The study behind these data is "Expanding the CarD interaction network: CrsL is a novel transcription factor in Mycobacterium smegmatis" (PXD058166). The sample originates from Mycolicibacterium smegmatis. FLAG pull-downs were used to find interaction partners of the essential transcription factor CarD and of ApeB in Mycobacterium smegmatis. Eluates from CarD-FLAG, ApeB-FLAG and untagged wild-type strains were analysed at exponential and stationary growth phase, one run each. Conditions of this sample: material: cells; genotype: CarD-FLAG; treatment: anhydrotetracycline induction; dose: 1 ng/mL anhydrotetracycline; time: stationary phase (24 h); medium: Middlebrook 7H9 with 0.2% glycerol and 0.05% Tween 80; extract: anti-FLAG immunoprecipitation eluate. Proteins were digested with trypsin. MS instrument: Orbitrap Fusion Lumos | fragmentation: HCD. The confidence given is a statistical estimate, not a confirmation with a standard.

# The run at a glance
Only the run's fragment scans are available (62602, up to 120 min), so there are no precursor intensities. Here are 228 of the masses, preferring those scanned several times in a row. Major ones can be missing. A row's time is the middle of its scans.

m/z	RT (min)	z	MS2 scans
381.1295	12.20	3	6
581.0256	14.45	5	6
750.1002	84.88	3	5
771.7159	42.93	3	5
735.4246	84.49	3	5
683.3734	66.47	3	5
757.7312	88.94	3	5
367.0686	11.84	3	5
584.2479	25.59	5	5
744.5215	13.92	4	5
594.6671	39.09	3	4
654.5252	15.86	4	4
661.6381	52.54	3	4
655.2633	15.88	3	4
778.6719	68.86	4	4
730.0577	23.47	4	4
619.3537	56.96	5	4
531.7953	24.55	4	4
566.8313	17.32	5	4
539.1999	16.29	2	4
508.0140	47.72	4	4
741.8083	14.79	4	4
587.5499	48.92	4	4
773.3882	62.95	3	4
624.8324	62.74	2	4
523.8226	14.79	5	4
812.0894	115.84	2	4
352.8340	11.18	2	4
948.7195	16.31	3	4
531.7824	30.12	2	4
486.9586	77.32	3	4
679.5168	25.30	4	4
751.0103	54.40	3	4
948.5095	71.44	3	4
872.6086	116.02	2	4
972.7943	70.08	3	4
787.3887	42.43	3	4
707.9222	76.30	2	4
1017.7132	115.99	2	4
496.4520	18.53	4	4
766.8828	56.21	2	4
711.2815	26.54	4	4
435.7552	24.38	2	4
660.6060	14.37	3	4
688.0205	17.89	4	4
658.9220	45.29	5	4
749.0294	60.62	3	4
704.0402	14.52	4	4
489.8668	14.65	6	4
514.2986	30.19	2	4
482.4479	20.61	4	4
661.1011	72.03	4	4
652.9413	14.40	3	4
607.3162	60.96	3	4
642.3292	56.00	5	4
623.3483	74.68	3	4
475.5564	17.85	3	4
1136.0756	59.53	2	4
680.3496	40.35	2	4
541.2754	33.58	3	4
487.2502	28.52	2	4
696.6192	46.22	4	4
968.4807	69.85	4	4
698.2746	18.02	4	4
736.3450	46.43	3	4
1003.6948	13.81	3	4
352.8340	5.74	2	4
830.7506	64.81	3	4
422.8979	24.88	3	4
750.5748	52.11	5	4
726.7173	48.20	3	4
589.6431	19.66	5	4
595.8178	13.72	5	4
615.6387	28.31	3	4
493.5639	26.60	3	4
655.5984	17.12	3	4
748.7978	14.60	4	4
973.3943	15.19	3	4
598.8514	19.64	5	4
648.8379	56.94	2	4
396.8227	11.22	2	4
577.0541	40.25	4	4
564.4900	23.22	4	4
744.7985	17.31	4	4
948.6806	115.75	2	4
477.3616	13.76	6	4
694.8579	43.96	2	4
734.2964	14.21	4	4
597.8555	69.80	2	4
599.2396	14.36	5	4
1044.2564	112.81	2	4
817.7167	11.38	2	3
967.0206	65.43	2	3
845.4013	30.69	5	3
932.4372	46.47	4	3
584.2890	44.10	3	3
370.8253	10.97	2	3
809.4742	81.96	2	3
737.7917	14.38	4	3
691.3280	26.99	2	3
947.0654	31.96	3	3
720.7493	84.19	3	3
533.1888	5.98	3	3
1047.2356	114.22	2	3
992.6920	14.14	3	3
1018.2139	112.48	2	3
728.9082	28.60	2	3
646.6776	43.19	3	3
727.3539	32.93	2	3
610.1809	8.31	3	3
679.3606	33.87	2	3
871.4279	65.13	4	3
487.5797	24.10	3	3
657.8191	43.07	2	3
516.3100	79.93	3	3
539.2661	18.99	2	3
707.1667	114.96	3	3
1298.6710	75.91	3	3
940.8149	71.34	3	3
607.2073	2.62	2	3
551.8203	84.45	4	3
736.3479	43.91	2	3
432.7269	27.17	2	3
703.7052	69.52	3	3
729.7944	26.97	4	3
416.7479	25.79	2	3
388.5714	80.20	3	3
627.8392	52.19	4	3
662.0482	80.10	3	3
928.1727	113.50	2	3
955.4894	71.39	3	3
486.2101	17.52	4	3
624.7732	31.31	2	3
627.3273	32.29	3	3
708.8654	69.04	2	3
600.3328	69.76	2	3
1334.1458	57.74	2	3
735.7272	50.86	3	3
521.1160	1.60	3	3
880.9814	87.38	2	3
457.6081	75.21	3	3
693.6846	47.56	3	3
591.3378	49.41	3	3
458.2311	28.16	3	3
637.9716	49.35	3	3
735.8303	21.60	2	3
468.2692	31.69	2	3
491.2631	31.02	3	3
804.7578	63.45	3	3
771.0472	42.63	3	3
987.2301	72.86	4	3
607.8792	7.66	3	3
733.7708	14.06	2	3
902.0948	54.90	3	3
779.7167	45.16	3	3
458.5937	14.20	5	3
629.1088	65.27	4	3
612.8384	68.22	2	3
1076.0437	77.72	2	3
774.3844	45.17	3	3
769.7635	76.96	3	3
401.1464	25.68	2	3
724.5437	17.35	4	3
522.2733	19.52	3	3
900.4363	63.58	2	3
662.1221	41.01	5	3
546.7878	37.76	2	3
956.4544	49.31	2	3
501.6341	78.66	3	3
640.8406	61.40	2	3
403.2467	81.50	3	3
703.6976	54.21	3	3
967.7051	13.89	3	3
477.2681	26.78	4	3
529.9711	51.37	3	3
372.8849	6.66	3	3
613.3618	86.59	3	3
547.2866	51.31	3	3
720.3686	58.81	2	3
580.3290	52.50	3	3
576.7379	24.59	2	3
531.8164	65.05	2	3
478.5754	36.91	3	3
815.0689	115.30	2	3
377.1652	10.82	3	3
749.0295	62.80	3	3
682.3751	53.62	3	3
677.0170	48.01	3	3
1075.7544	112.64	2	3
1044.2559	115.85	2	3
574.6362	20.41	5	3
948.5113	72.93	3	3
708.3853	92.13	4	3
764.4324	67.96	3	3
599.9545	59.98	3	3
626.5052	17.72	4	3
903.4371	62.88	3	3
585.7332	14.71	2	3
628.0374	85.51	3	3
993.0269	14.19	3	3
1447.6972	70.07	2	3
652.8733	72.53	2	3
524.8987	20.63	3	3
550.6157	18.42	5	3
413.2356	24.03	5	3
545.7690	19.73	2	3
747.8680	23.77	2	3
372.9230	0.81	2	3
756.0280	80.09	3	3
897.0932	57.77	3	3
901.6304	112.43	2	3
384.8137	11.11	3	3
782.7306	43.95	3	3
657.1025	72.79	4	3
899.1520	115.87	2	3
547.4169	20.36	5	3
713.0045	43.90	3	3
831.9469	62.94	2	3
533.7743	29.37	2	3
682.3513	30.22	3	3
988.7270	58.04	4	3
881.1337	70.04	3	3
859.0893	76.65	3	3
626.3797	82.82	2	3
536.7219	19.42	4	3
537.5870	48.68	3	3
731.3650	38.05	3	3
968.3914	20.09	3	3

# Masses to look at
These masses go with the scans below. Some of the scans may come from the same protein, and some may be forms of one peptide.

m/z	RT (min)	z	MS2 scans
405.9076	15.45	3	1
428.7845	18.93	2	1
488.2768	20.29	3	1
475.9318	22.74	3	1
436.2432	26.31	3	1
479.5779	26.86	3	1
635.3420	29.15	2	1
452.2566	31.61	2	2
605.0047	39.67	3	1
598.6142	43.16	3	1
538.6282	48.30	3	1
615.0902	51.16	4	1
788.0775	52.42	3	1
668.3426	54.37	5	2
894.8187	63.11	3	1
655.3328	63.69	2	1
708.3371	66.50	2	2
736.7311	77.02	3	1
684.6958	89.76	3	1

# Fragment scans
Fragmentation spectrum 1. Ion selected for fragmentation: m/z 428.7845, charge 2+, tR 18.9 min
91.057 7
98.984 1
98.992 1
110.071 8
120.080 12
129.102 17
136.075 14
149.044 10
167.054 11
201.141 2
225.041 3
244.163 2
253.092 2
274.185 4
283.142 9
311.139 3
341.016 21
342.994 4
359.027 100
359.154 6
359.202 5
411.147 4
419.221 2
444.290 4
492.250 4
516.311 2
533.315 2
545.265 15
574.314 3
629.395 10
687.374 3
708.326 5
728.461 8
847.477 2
Top hit: KVLLEVR
Confidence: good, 90%
From: Branched-chain amino acid ABC transporter ATP-binding protein (MSMEG_3251, A0QXC4)
Peak assignments:
274.185 y2
516.311 y4
629.395 y5
728.461 y6

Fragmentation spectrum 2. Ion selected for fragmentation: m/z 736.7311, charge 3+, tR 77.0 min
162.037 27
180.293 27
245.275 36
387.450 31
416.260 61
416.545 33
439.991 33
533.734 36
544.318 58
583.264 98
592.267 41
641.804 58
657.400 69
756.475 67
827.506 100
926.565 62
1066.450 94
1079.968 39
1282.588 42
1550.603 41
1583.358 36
Top hit: RYFNTDAESVVVAVLQGLAR
Confidence: good, 90%
From: Pyruvate dehydrogenase E1 component (aceE, A0R0B0)
Peak assignments:
416.260 y4
533.734 b9-H2O²⁺
544.318 y5
583.264 b10-H2O²⁺
592.267 b10²⁺
641.804 b11²⁺
657.400 y6
756.475 y7
827.506 y8
926.565 y9
1066.450 b9-H2O
1282.588 b11

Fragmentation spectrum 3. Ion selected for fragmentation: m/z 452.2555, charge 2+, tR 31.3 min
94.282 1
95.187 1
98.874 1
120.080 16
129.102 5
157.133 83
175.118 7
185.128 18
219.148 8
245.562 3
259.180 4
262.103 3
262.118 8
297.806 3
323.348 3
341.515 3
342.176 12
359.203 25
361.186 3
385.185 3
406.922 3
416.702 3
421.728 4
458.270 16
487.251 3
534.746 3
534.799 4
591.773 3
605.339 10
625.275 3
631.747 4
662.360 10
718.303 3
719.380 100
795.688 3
Top hit: ALGGFVPSR
Confidence: firm, 99%
From: Pyruvate dehydrogenase E1 component (aceE, A0R0B0)
Peak assignments:
120.080 imm F
157.133 a2
175.118 y1
185.128 b2
262.118 int(GGF)
342.176 y3-NH3
359.203 y3
361.186 int(GGFV)
458.270 y4
605.339 y5
662.360 y6
719.380 y7

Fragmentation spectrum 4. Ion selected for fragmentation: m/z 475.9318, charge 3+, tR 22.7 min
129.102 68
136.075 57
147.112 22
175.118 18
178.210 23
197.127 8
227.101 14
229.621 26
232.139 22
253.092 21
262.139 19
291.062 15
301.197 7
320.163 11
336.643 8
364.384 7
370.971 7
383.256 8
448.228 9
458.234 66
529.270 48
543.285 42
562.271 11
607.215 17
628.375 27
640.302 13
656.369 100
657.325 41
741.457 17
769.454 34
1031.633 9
Top hit: RVTEGLIQAPEGR
Confidence: firm, 99%
From: Branched-chain amino acid ABC transporter ATP-binding protein (MSMEG_3251, A0QXC4)
Peak assignments:
175.118 y1
227.101 int(PE)
229.621 y4²⁺
232.139 y2
320.163 y6-H2O²⁺
458.234 y4
529.270 y5
543.285 b5
628.375 a6
640.302 y6-NH3
656.369 b6
657.325 y6
741.457 a7
769.454 b7

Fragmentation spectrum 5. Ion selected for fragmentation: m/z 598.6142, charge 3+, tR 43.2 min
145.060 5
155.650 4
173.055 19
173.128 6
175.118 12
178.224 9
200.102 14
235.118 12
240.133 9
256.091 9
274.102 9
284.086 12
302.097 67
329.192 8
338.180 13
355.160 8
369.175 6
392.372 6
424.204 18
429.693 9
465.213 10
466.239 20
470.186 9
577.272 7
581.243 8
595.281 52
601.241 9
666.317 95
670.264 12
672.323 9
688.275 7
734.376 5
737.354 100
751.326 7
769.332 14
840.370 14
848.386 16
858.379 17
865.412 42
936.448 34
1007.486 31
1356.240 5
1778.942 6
Top hit: DGEIDASVAAQAAEQYR
Confidence: firm, 99%
From: Pyruvate dehydrogenase E1 component (aceE, A0R0B0)
Peak assignments:
145.060 a2
173.055 b2
175.118 y1
200.102 int(AQ)
274.102 a3
284.086 b3-H2O
302.097 b3
338.180 y2
424.204 y7-H2O²⁺
466.239 y3
577.272 y4-H2O
595.281 y4
601.241 b6
666.317 y5
670.264 b7-H2O
688.275 b7
737.354 y6
769.332 b8-H2O
840.370 b9-H2O
848.386 y7-NH3
858.379 b9
865.412 y7
936.448 y8
1007.486 y9

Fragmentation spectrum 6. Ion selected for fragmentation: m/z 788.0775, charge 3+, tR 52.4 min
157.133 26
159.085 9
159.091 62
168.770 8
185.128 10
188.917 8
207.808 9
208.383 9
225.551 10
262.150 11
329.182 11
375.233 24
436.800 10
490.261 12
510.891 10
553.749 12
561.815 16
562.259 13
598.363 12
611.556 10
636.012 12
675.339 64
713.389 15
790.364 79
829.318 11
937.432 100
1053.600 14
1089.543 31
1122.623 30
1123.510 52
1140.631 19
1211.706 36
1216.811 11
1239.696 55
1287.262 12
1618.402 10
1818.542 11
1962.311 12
Top hit: AISGLRPLTSGSVWFDGQDISR
Confidence: firm, 99%
From: Branched-chain amino acid ABC transporter ATP-binding protein (MSMEG_3251, A0QXC4)
Peak assignments:
157.133 a2
159.091 imm W
185.128 b2
262.150 y2
329.182 b4
375.233 y3
490.261 y4
553.749 y9-NH3²⁺
561.815 b12-H2O²⁺
562.259 y9²⁺
598.363 b6
675.339 y6
713.389 b14²⁺
790.364 y7
937.432 y8
1053.600 b11
1089.543 y20²⁺
1122.623 b12-H2O
1123.510 y9
1140.631 b12
1211.706 a13
1239.696 b13

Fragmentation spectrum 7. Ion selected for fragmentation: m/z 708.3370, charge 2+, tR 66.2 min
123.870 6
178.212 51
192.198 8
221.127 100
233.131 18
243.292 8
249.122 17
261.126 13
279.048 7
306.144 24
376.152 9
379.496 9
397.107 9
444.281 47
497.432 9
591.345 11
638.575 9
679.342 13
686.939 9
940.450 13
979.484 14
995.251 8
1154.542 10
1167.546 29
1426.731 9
Top hit: TFGMDSWFPSLK
Confidence: good, 90%
From: Pyruvate dehydrogenase E1 component (aceE, A0R0B0)
Peak assignments:
221.127 a2
249.122 b2
306.144 b3
444.281 y4
591.345 y5
979.484 y8
1167.546 y10
Likely interfering peptide: M[Oxidation]LDVNFFDELR (2+, m/z 707.84): b2 261.126, b3 376.152, y5 679.342, y7 940.450, y9 1154.542

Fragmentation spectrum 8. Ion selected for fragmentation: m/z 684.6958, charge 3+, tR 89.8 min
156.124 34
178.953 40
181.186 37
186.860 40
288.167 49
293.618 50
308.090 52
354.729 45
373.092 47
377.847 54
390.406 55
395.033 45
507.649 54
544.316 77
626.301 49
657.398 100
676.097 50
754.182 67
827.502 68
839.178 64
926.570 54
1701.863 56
Against scan 2, the neutral mass is about 156.11 Da lighter. Shared peaks include that scan's y5, y6, y8 and y9.
Top hit: YFNTDAESVVVAVLQGLAR
Confidence: tentative, 60%
Could also be: something unlisted, tentative, 40%
From: Pyruvate dehydrogenase E1 component (aceE, A0R0B0), if the peptide is right
Peak assignments:
544.316 y5
657.398 y6
827.502 y8
926.570 y9

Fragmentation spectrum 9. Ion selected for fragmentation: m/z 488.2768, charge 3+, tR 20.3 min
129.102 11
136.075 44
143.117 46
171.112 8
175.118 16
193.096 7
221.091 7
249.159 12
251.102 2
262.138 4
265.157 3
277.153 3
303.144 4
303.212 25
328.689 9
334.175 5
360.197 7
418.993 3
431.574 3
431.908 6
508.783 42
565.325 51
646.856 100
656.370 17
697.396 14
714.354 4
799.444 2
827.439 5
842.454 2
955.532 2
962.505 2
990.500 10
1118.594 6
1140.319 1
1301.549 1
Top hit: GLYLYRPAPEKR
Confidence: firm, 99%
From: Pyruvate dehydrogenase E1 component (aceE, A0R0B0)
Peak assignments:
136.075 imm Y
143.117 a2
171.112 b2
175.118 y1
249.159 int(LY-CO)
265.157 y4²⁺
277.153 int(LY)
303.212 y2
334.175 b3
431.574 y10³⁺
508.783 y8²⁺
565.325 y9²⁺
646.856 y10²⁺
697.396 y6

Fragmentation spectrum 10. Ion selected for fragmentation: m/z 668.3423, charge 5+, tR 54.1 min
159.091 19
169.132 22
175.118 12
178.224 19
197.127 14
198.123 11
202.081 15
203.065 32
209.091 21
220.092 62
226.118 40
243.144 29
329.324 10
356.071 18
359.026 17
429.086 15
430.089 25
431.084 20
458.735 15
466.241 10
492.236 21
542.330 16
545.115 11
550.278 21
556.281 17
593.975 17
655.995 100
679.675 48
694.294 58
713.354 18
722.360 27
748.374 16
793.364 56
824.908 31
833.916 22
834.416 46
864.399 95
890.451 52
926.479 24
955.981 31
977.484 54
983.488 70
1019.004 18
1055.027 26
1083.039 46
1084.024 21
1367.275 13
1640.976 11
Top hit: LRHPDEPAGTPHVTSALADAAGPVIAVSDWMR
Confidence: good, 90%
From: Pyruvate dehydrogenase E1 component (aceE, A0R0B0)
Peak assignments:
159.091 imm W
169.132 int(PV-CO)
175.118 y1
197.127 int(PV)
203.065 int(SD)
226.118 int(PAG)
458.735 b8²⁺
492.236 y3
556.281 b16³⁺
593.975 b17³⁺
655.995 b19³⁺
679.675 b20³⁺
694.294 y5
722.360 b22³⁺
748.374 b6
793.364 y6
824.908 b16-H2O²⁺
833.916 b16²⁺
864.399 y7
890.451 b17²⁺
977.484 y8
983.488 b19²⁺
1019.004 b20²⁺
1083.039 b22²⁺

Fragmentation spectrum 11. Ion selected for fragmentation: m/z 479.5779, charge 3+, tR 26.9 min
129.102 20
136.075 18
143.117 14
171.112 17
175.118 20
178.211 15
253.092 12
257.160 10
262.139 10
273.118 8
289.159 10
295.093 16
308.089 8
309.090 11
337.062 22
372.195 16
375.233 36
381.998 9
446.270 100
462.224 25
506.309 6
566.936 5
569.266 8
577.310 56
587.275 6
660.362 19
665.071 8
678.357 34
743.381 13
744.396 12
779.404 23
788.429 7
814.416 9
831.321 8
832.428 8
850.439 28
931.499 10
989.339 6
Top hit: GSGSQAVATTMATVR
Confidence: firm, 99%
From: Pyruvate dehydrogenase E1 component (aceE, A0R0B0)
Peak assignments:
143.117 int(AV-CO)
171.112 int(AV)
175.118 y1
257.160 y2-NH3
273.118 int(GSQ)
289.159 y5²⁺
375.233 y3
446.270 y4
569.266 b7-H2O
577.310 y5
587.275 b7
678.357 y6
779.404 y7
832.428 y8-H2O
850.439 y8
931.499 y9-H2O

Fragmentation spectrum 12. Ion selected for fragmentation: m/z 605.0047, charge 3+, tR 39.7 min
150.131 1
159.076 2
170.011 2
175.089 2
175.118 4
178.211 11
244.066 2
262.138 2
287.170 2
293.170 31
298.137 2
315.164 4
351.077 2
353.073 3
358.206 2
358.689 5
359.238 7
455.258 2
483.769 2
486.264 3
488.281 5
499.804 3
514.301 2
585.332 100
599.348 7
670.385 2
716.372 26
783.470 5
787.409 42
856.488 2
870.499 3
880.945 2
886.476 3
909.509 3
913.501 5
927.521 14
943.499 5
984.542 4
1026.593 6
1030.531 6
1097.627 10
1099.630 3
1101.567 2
Top hit: AKSAQILASGVAMPEALR
Confidence: firm, 99%
From: Pyruvate dehydrogenase E1 component (aceE, A0R0B0)
Peak assignments:
159.076 int(SA)
175.118 y1
287.170 b3
293.170 y5²⁺
298.137 int(PEA)
315.164 int(ASGV)
358.206 b4
358.689 y6²⁺
359.238 y3
455.258 b10-H2O²⁺
486.264 b5
488.281 y4
585.332 y5
599.348 b6
716.372 y6
783.470 b8
787.409 y7
870.499 b9
886.476 y8
909.509 b10-H2O
927.521 b10
943.499 y9
1026.593 b11
1030.531 y10
1097.627 b12
1101.567 y11

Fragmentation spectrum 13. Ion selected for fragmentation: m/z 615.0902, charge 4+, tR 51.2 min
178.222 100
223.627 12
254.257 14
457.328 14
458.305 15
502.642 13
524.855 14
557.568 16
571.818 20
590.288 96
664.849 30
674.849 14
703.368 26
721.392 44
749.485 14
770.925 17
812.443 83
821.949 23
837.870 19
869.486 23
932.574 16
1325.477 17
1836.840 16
Top hit: ALHGVSLVVHEGELVTLLGSNGAGK
Confidence: good, 90%
From: Branched-chain amino acid ABC transporter ATP-binding protein (MSMEG_3251, A0QXC4)
Peak assignments:
571.818 b11²⁺
590.288 y7
664.849 b13²⁺
703.368 y8
721.392 b14²⁺
770.925 b15²⁺
812.443 b16-H2O²⁺

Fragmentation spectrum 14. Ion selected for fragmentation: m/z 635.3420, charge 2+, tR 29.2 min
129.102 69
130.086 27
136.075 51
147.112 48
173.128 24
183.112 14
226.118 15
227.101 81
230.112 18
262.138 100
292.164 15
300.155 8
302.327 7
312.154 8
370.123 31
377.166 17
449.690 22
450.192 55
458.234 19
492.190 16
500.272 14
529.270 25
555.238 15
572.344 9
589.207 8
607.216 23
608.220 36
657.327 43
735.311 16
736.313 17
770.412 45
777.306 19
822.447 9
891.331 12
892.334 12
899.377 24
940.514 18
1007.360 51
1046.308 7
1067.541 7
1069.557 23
Against scan 4, the neutral mass is about 156.10 Da lighter. Recurring here: that scan's y4, y5 and y6. Shifted by that mass: that scan's b6 to 500.272 (b5 here).
Top hit: VTEGLIQAPEGR
Confidence: firm, 99%
From: Branched-chain amino acid ABC transporter ATP-binding protein (MSMEG_3251, A0QXC4)
Peak assignments:
173.128 a2
183.112 b2-H2O
300.155 int(EGL)
312.154 b3-H2O
458.234 y4
500.272 b5
529.270 y5
657.327 y6
770.412 y7
940.514 y9
1069.557 y10

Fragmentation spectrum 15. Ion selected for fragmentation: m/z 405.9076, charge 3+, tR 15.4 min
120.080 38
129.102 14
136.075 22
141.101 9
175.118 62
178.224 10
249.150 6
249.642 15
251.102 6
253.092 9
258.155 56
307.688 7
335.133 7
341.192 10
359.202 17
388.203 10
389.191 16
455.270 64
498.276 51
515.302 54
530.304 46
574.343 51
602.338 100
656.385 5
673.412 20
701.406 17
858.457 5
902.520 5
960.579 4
Top hit: RALGGFVPSRR
Confidence: firm, 99%
From: Pyruvate dehydrogenase E1 component (aceE, A0R0B0)
Peak assignments:
120.080 imm F
175.118 y1
249.150 y4-H2O²⁺
249.642 y4-NH3²⁺
258.155 y4²⁺
307.688 y5²⁺
341.192 int(PSR)
455.270 b5
498.276 y4-NH3
515.302 y4
530.304 y10²⁺
574.343 a6
602.338 b6
673.412 a7
701.406 b7
858.457 y8-NH3

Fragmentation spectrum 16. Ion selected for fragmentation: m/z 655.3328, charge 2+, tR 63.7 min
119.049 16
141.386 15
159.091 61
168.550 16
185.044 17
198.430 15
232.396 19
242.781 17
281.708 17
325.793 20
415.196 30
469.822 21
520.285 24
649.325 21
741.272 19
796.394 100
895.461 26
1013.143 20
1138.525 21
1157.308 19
Top hit: LDWVFETFPR
Confidence: good, 90%
From: Branched-chain amino acid ABC transporter ATP-binding protein (MSMEG_3251, A0QXC4)
Peak assignments:
159.091 imm W
415.196 b3
520.285 y4
649.325 y5
796.394 y6
895.461 y7

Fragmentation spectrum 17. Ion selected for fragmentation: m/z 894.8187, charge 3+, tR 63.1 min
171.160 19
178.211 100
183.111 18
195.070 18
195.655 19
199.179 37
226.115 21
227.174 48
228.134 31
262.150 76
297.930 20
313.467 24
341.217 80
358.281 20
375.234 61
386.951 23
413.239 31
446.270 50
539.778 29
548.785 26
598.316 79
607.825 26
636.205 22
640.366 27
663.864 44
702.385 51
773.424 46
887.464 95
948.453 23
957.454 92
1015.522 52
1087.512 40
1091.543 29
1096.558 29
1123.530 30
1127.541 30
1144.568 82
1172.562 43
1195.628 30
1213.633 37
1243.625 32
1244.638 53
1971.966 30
Top hit: IIADINSQGTTVLLVEQNAQQALSR
Confidence: firm, 99%
From: Branched-chain amino acid ABC transporter ATP-binding protein (MSMEG_3251, A0QXC4)
Peak assignments:
199.179 a2
227.174 b2
228.134 int(IN)
262.150 y2
375.234 y3
413.239 b4
446.270 y4
640.366 b6
702.385 y6
773.424 y7
887.464 y8
1015.522 y9
1096.558 b11-H2O
1127.541 y10-NH3
1144.568 y10
1195.628 b12-H2O
1213.633 b12
1243.625 y11

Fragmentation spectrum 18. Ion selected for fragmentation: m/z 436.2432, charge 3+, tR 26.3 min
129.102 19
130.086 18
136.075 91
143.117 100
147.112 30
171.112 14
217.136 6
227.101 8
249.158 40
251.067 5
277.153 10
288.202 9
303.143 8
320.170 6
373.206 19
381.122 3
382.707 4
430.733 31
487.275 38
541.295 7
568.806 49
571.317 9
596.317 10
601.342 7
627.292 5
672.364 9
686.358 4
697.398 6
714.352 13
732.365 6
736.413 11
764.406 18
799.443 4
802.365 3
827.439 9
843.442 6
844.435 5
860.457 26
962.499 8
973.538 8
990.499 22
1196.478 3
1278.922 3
Compared with scan 9, this peptide measures about 156.10 Da lighter. The peaks in common include that scan's b2. Shifted by that mass, divided by the ion's charge: scan 9's y2 to 147.112 (y1 here), y6 to 541.295 (y5 here), y8²⁺ to 430.733 (y7²⁺ here), y9²⁺ to 487.275 (y8²⁺ here), y10²⁺ to 568.806 (y9²⁺ here).
Top hit: GLYLYRPAPEK
Confidence: firm, 99%
From: Pyruvate dehydrogenase E1 component (aceE, A0R0B0)
Peak assignments:
129.102 y1-H2O
130.086 y1-NH3
136.075 imm Y
143.117 a2
147.112 y1
171.112 b2
227.101 int(PE)
249.158 int(LY-CO)
277.153 int(LY)
320.170 int(YR)
373.206 y3
430.733 y7²⁺
487.275 y8²⁺
541.295 y5
568.806 y9²⁺
596.317 int(YLYR)
697.398 y6
860.457 y7
973.538 y8

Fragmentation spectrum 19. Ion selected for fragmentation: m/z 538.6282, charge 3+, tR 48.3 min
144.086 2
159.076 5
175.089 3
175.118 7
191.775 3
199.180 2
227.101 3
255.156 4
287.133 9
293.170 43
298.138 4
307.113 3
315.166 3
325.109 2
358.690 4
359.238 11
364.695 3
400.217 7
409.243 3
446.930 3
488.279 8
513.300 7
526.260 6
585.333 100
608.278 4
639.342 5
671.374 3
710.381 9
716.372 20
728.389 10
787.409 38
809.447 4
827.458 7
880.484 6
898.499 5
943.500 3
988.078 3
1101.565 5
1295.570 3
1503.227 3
Relative to scan 12, the neutral mass is about 199.13 Da lighter. Shared peaks include scan 12's y4, y5, y5²⁺, y6, y6²⁺, y7, y9 and y11. Shifted by that mass: that scan's b4 to 159.076 (b2 here), b5 to 287.133 (b3 here), b6 to 400.217 (b4 here), b9 to 671.374 (b7 here), b10 to 728.389 (b8 here).
Top hit: SAQILASGVAMPEALR
Confidence: firm, 99%
From: Pyruvate dehydrogenase E1 component (aceE, A0R0B0)
Peak assignments:
159.076 b2
175.118 y1
227.101 int(PE)
287.133 b3
293.170 y5²⁺
298.138 int(PEA)
315.166 int(ASGV)
358.690 y6²⁺
359.238 y3
400.217 b4
488.279 y4
513.300 b5
585.333 y5
671.374 b7
710.381 b8-H2O
716.372 y6
728.389 b8
787.409 y7
809.447 b9-H2O
827.458 b9
880.484 b10-H2O
898.499 b10
943.500 y9
1101.565 y11

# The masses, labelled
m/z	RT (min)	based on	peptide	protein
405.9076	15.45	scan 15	RALGGFVPSRR	aceE
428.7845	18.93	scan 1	KVLLEVR	Branched-chain amino acid ABC transporter ATP-binding protein (A0QXC4)
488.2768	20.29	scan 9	GLYLYRPAPEKR	aceE
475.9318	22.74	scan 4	RVTEGLIQAPEGR	Branched-chain amino acid ABC transporter ATP-binding protein (A0QXC4)
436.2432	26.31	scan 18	GLYLYRPAPEK	aceE
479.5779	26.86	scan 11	GSGSQAVATTMATVR	aceE
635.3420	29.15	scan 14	VTEGLIQAPEGR	Branched-chain amino acid ABC transporter ATP-binding protein (A0QXC4)
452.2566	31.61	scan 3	ALGGFVPSR	aceE
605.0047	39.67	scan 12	AKSAQILASGVAMPEALR	aceE
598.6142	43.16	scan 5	DGEIDASVAAQAAEQYR	aceE
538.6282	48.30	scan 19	SAQILASGVAMPEALR	aceE
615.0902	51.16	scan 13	ALHGVSLVVHEGELVTLLGSNGAGK	Branched-chain amino acid ABC transporter ATP-binding protein (A0QXC4)
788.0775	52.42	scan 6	AISGLRPLTSGSVWFDGQDISR	Branched-chain amino acid ABC transporter ATP-binding protein (A0QXC4)
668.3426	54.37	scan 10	LRHPDEPAGTPHVTSALADAAGPVIAVSDWMR	aceE
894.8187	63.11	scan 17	IIADINSQGTTVLLVEQNAQQALSR	Branched-chain amino acid ABC transporter ATP-binding protein (A0QXC4)
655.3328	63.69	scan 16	LDWVFETFPR	Branched-chain amino acid ABC transporter ATP-binding protein (A0QXC4)
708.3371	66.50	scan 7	TFGMDSWFPSLK	aceE
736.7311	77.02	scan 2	RYFNTDAESVVVAVLQGLAR	aceE
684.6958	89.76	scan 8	YFNTDAESVVVAVLQGLAR (uncertain)	aceE, if the peptide is right

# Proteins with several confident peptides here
- Scans 1, 4, 6, 13, 14, 16 and 17: 7 peptides of Branched-chain amino acid ABC transporter ATP-binding protein (MSMEG_3251, A0QXC4). These scans cover residues 10-16, 27-51, 57-78, 84-96, 127-136 and 189-213 of its 248 residues.
- Scans 2, 3, 5, 7, 9, 10, 11, 12, 15, 18 and 19: 11 peptides of Pyruvate dehydrogenase E1 component (aceE, A0R0B0). These scans cover residues 490-500, 520-534, 559-570, 747-776, 812-843 and 876-912 of its 929 residues. Scan 8 may belong here too.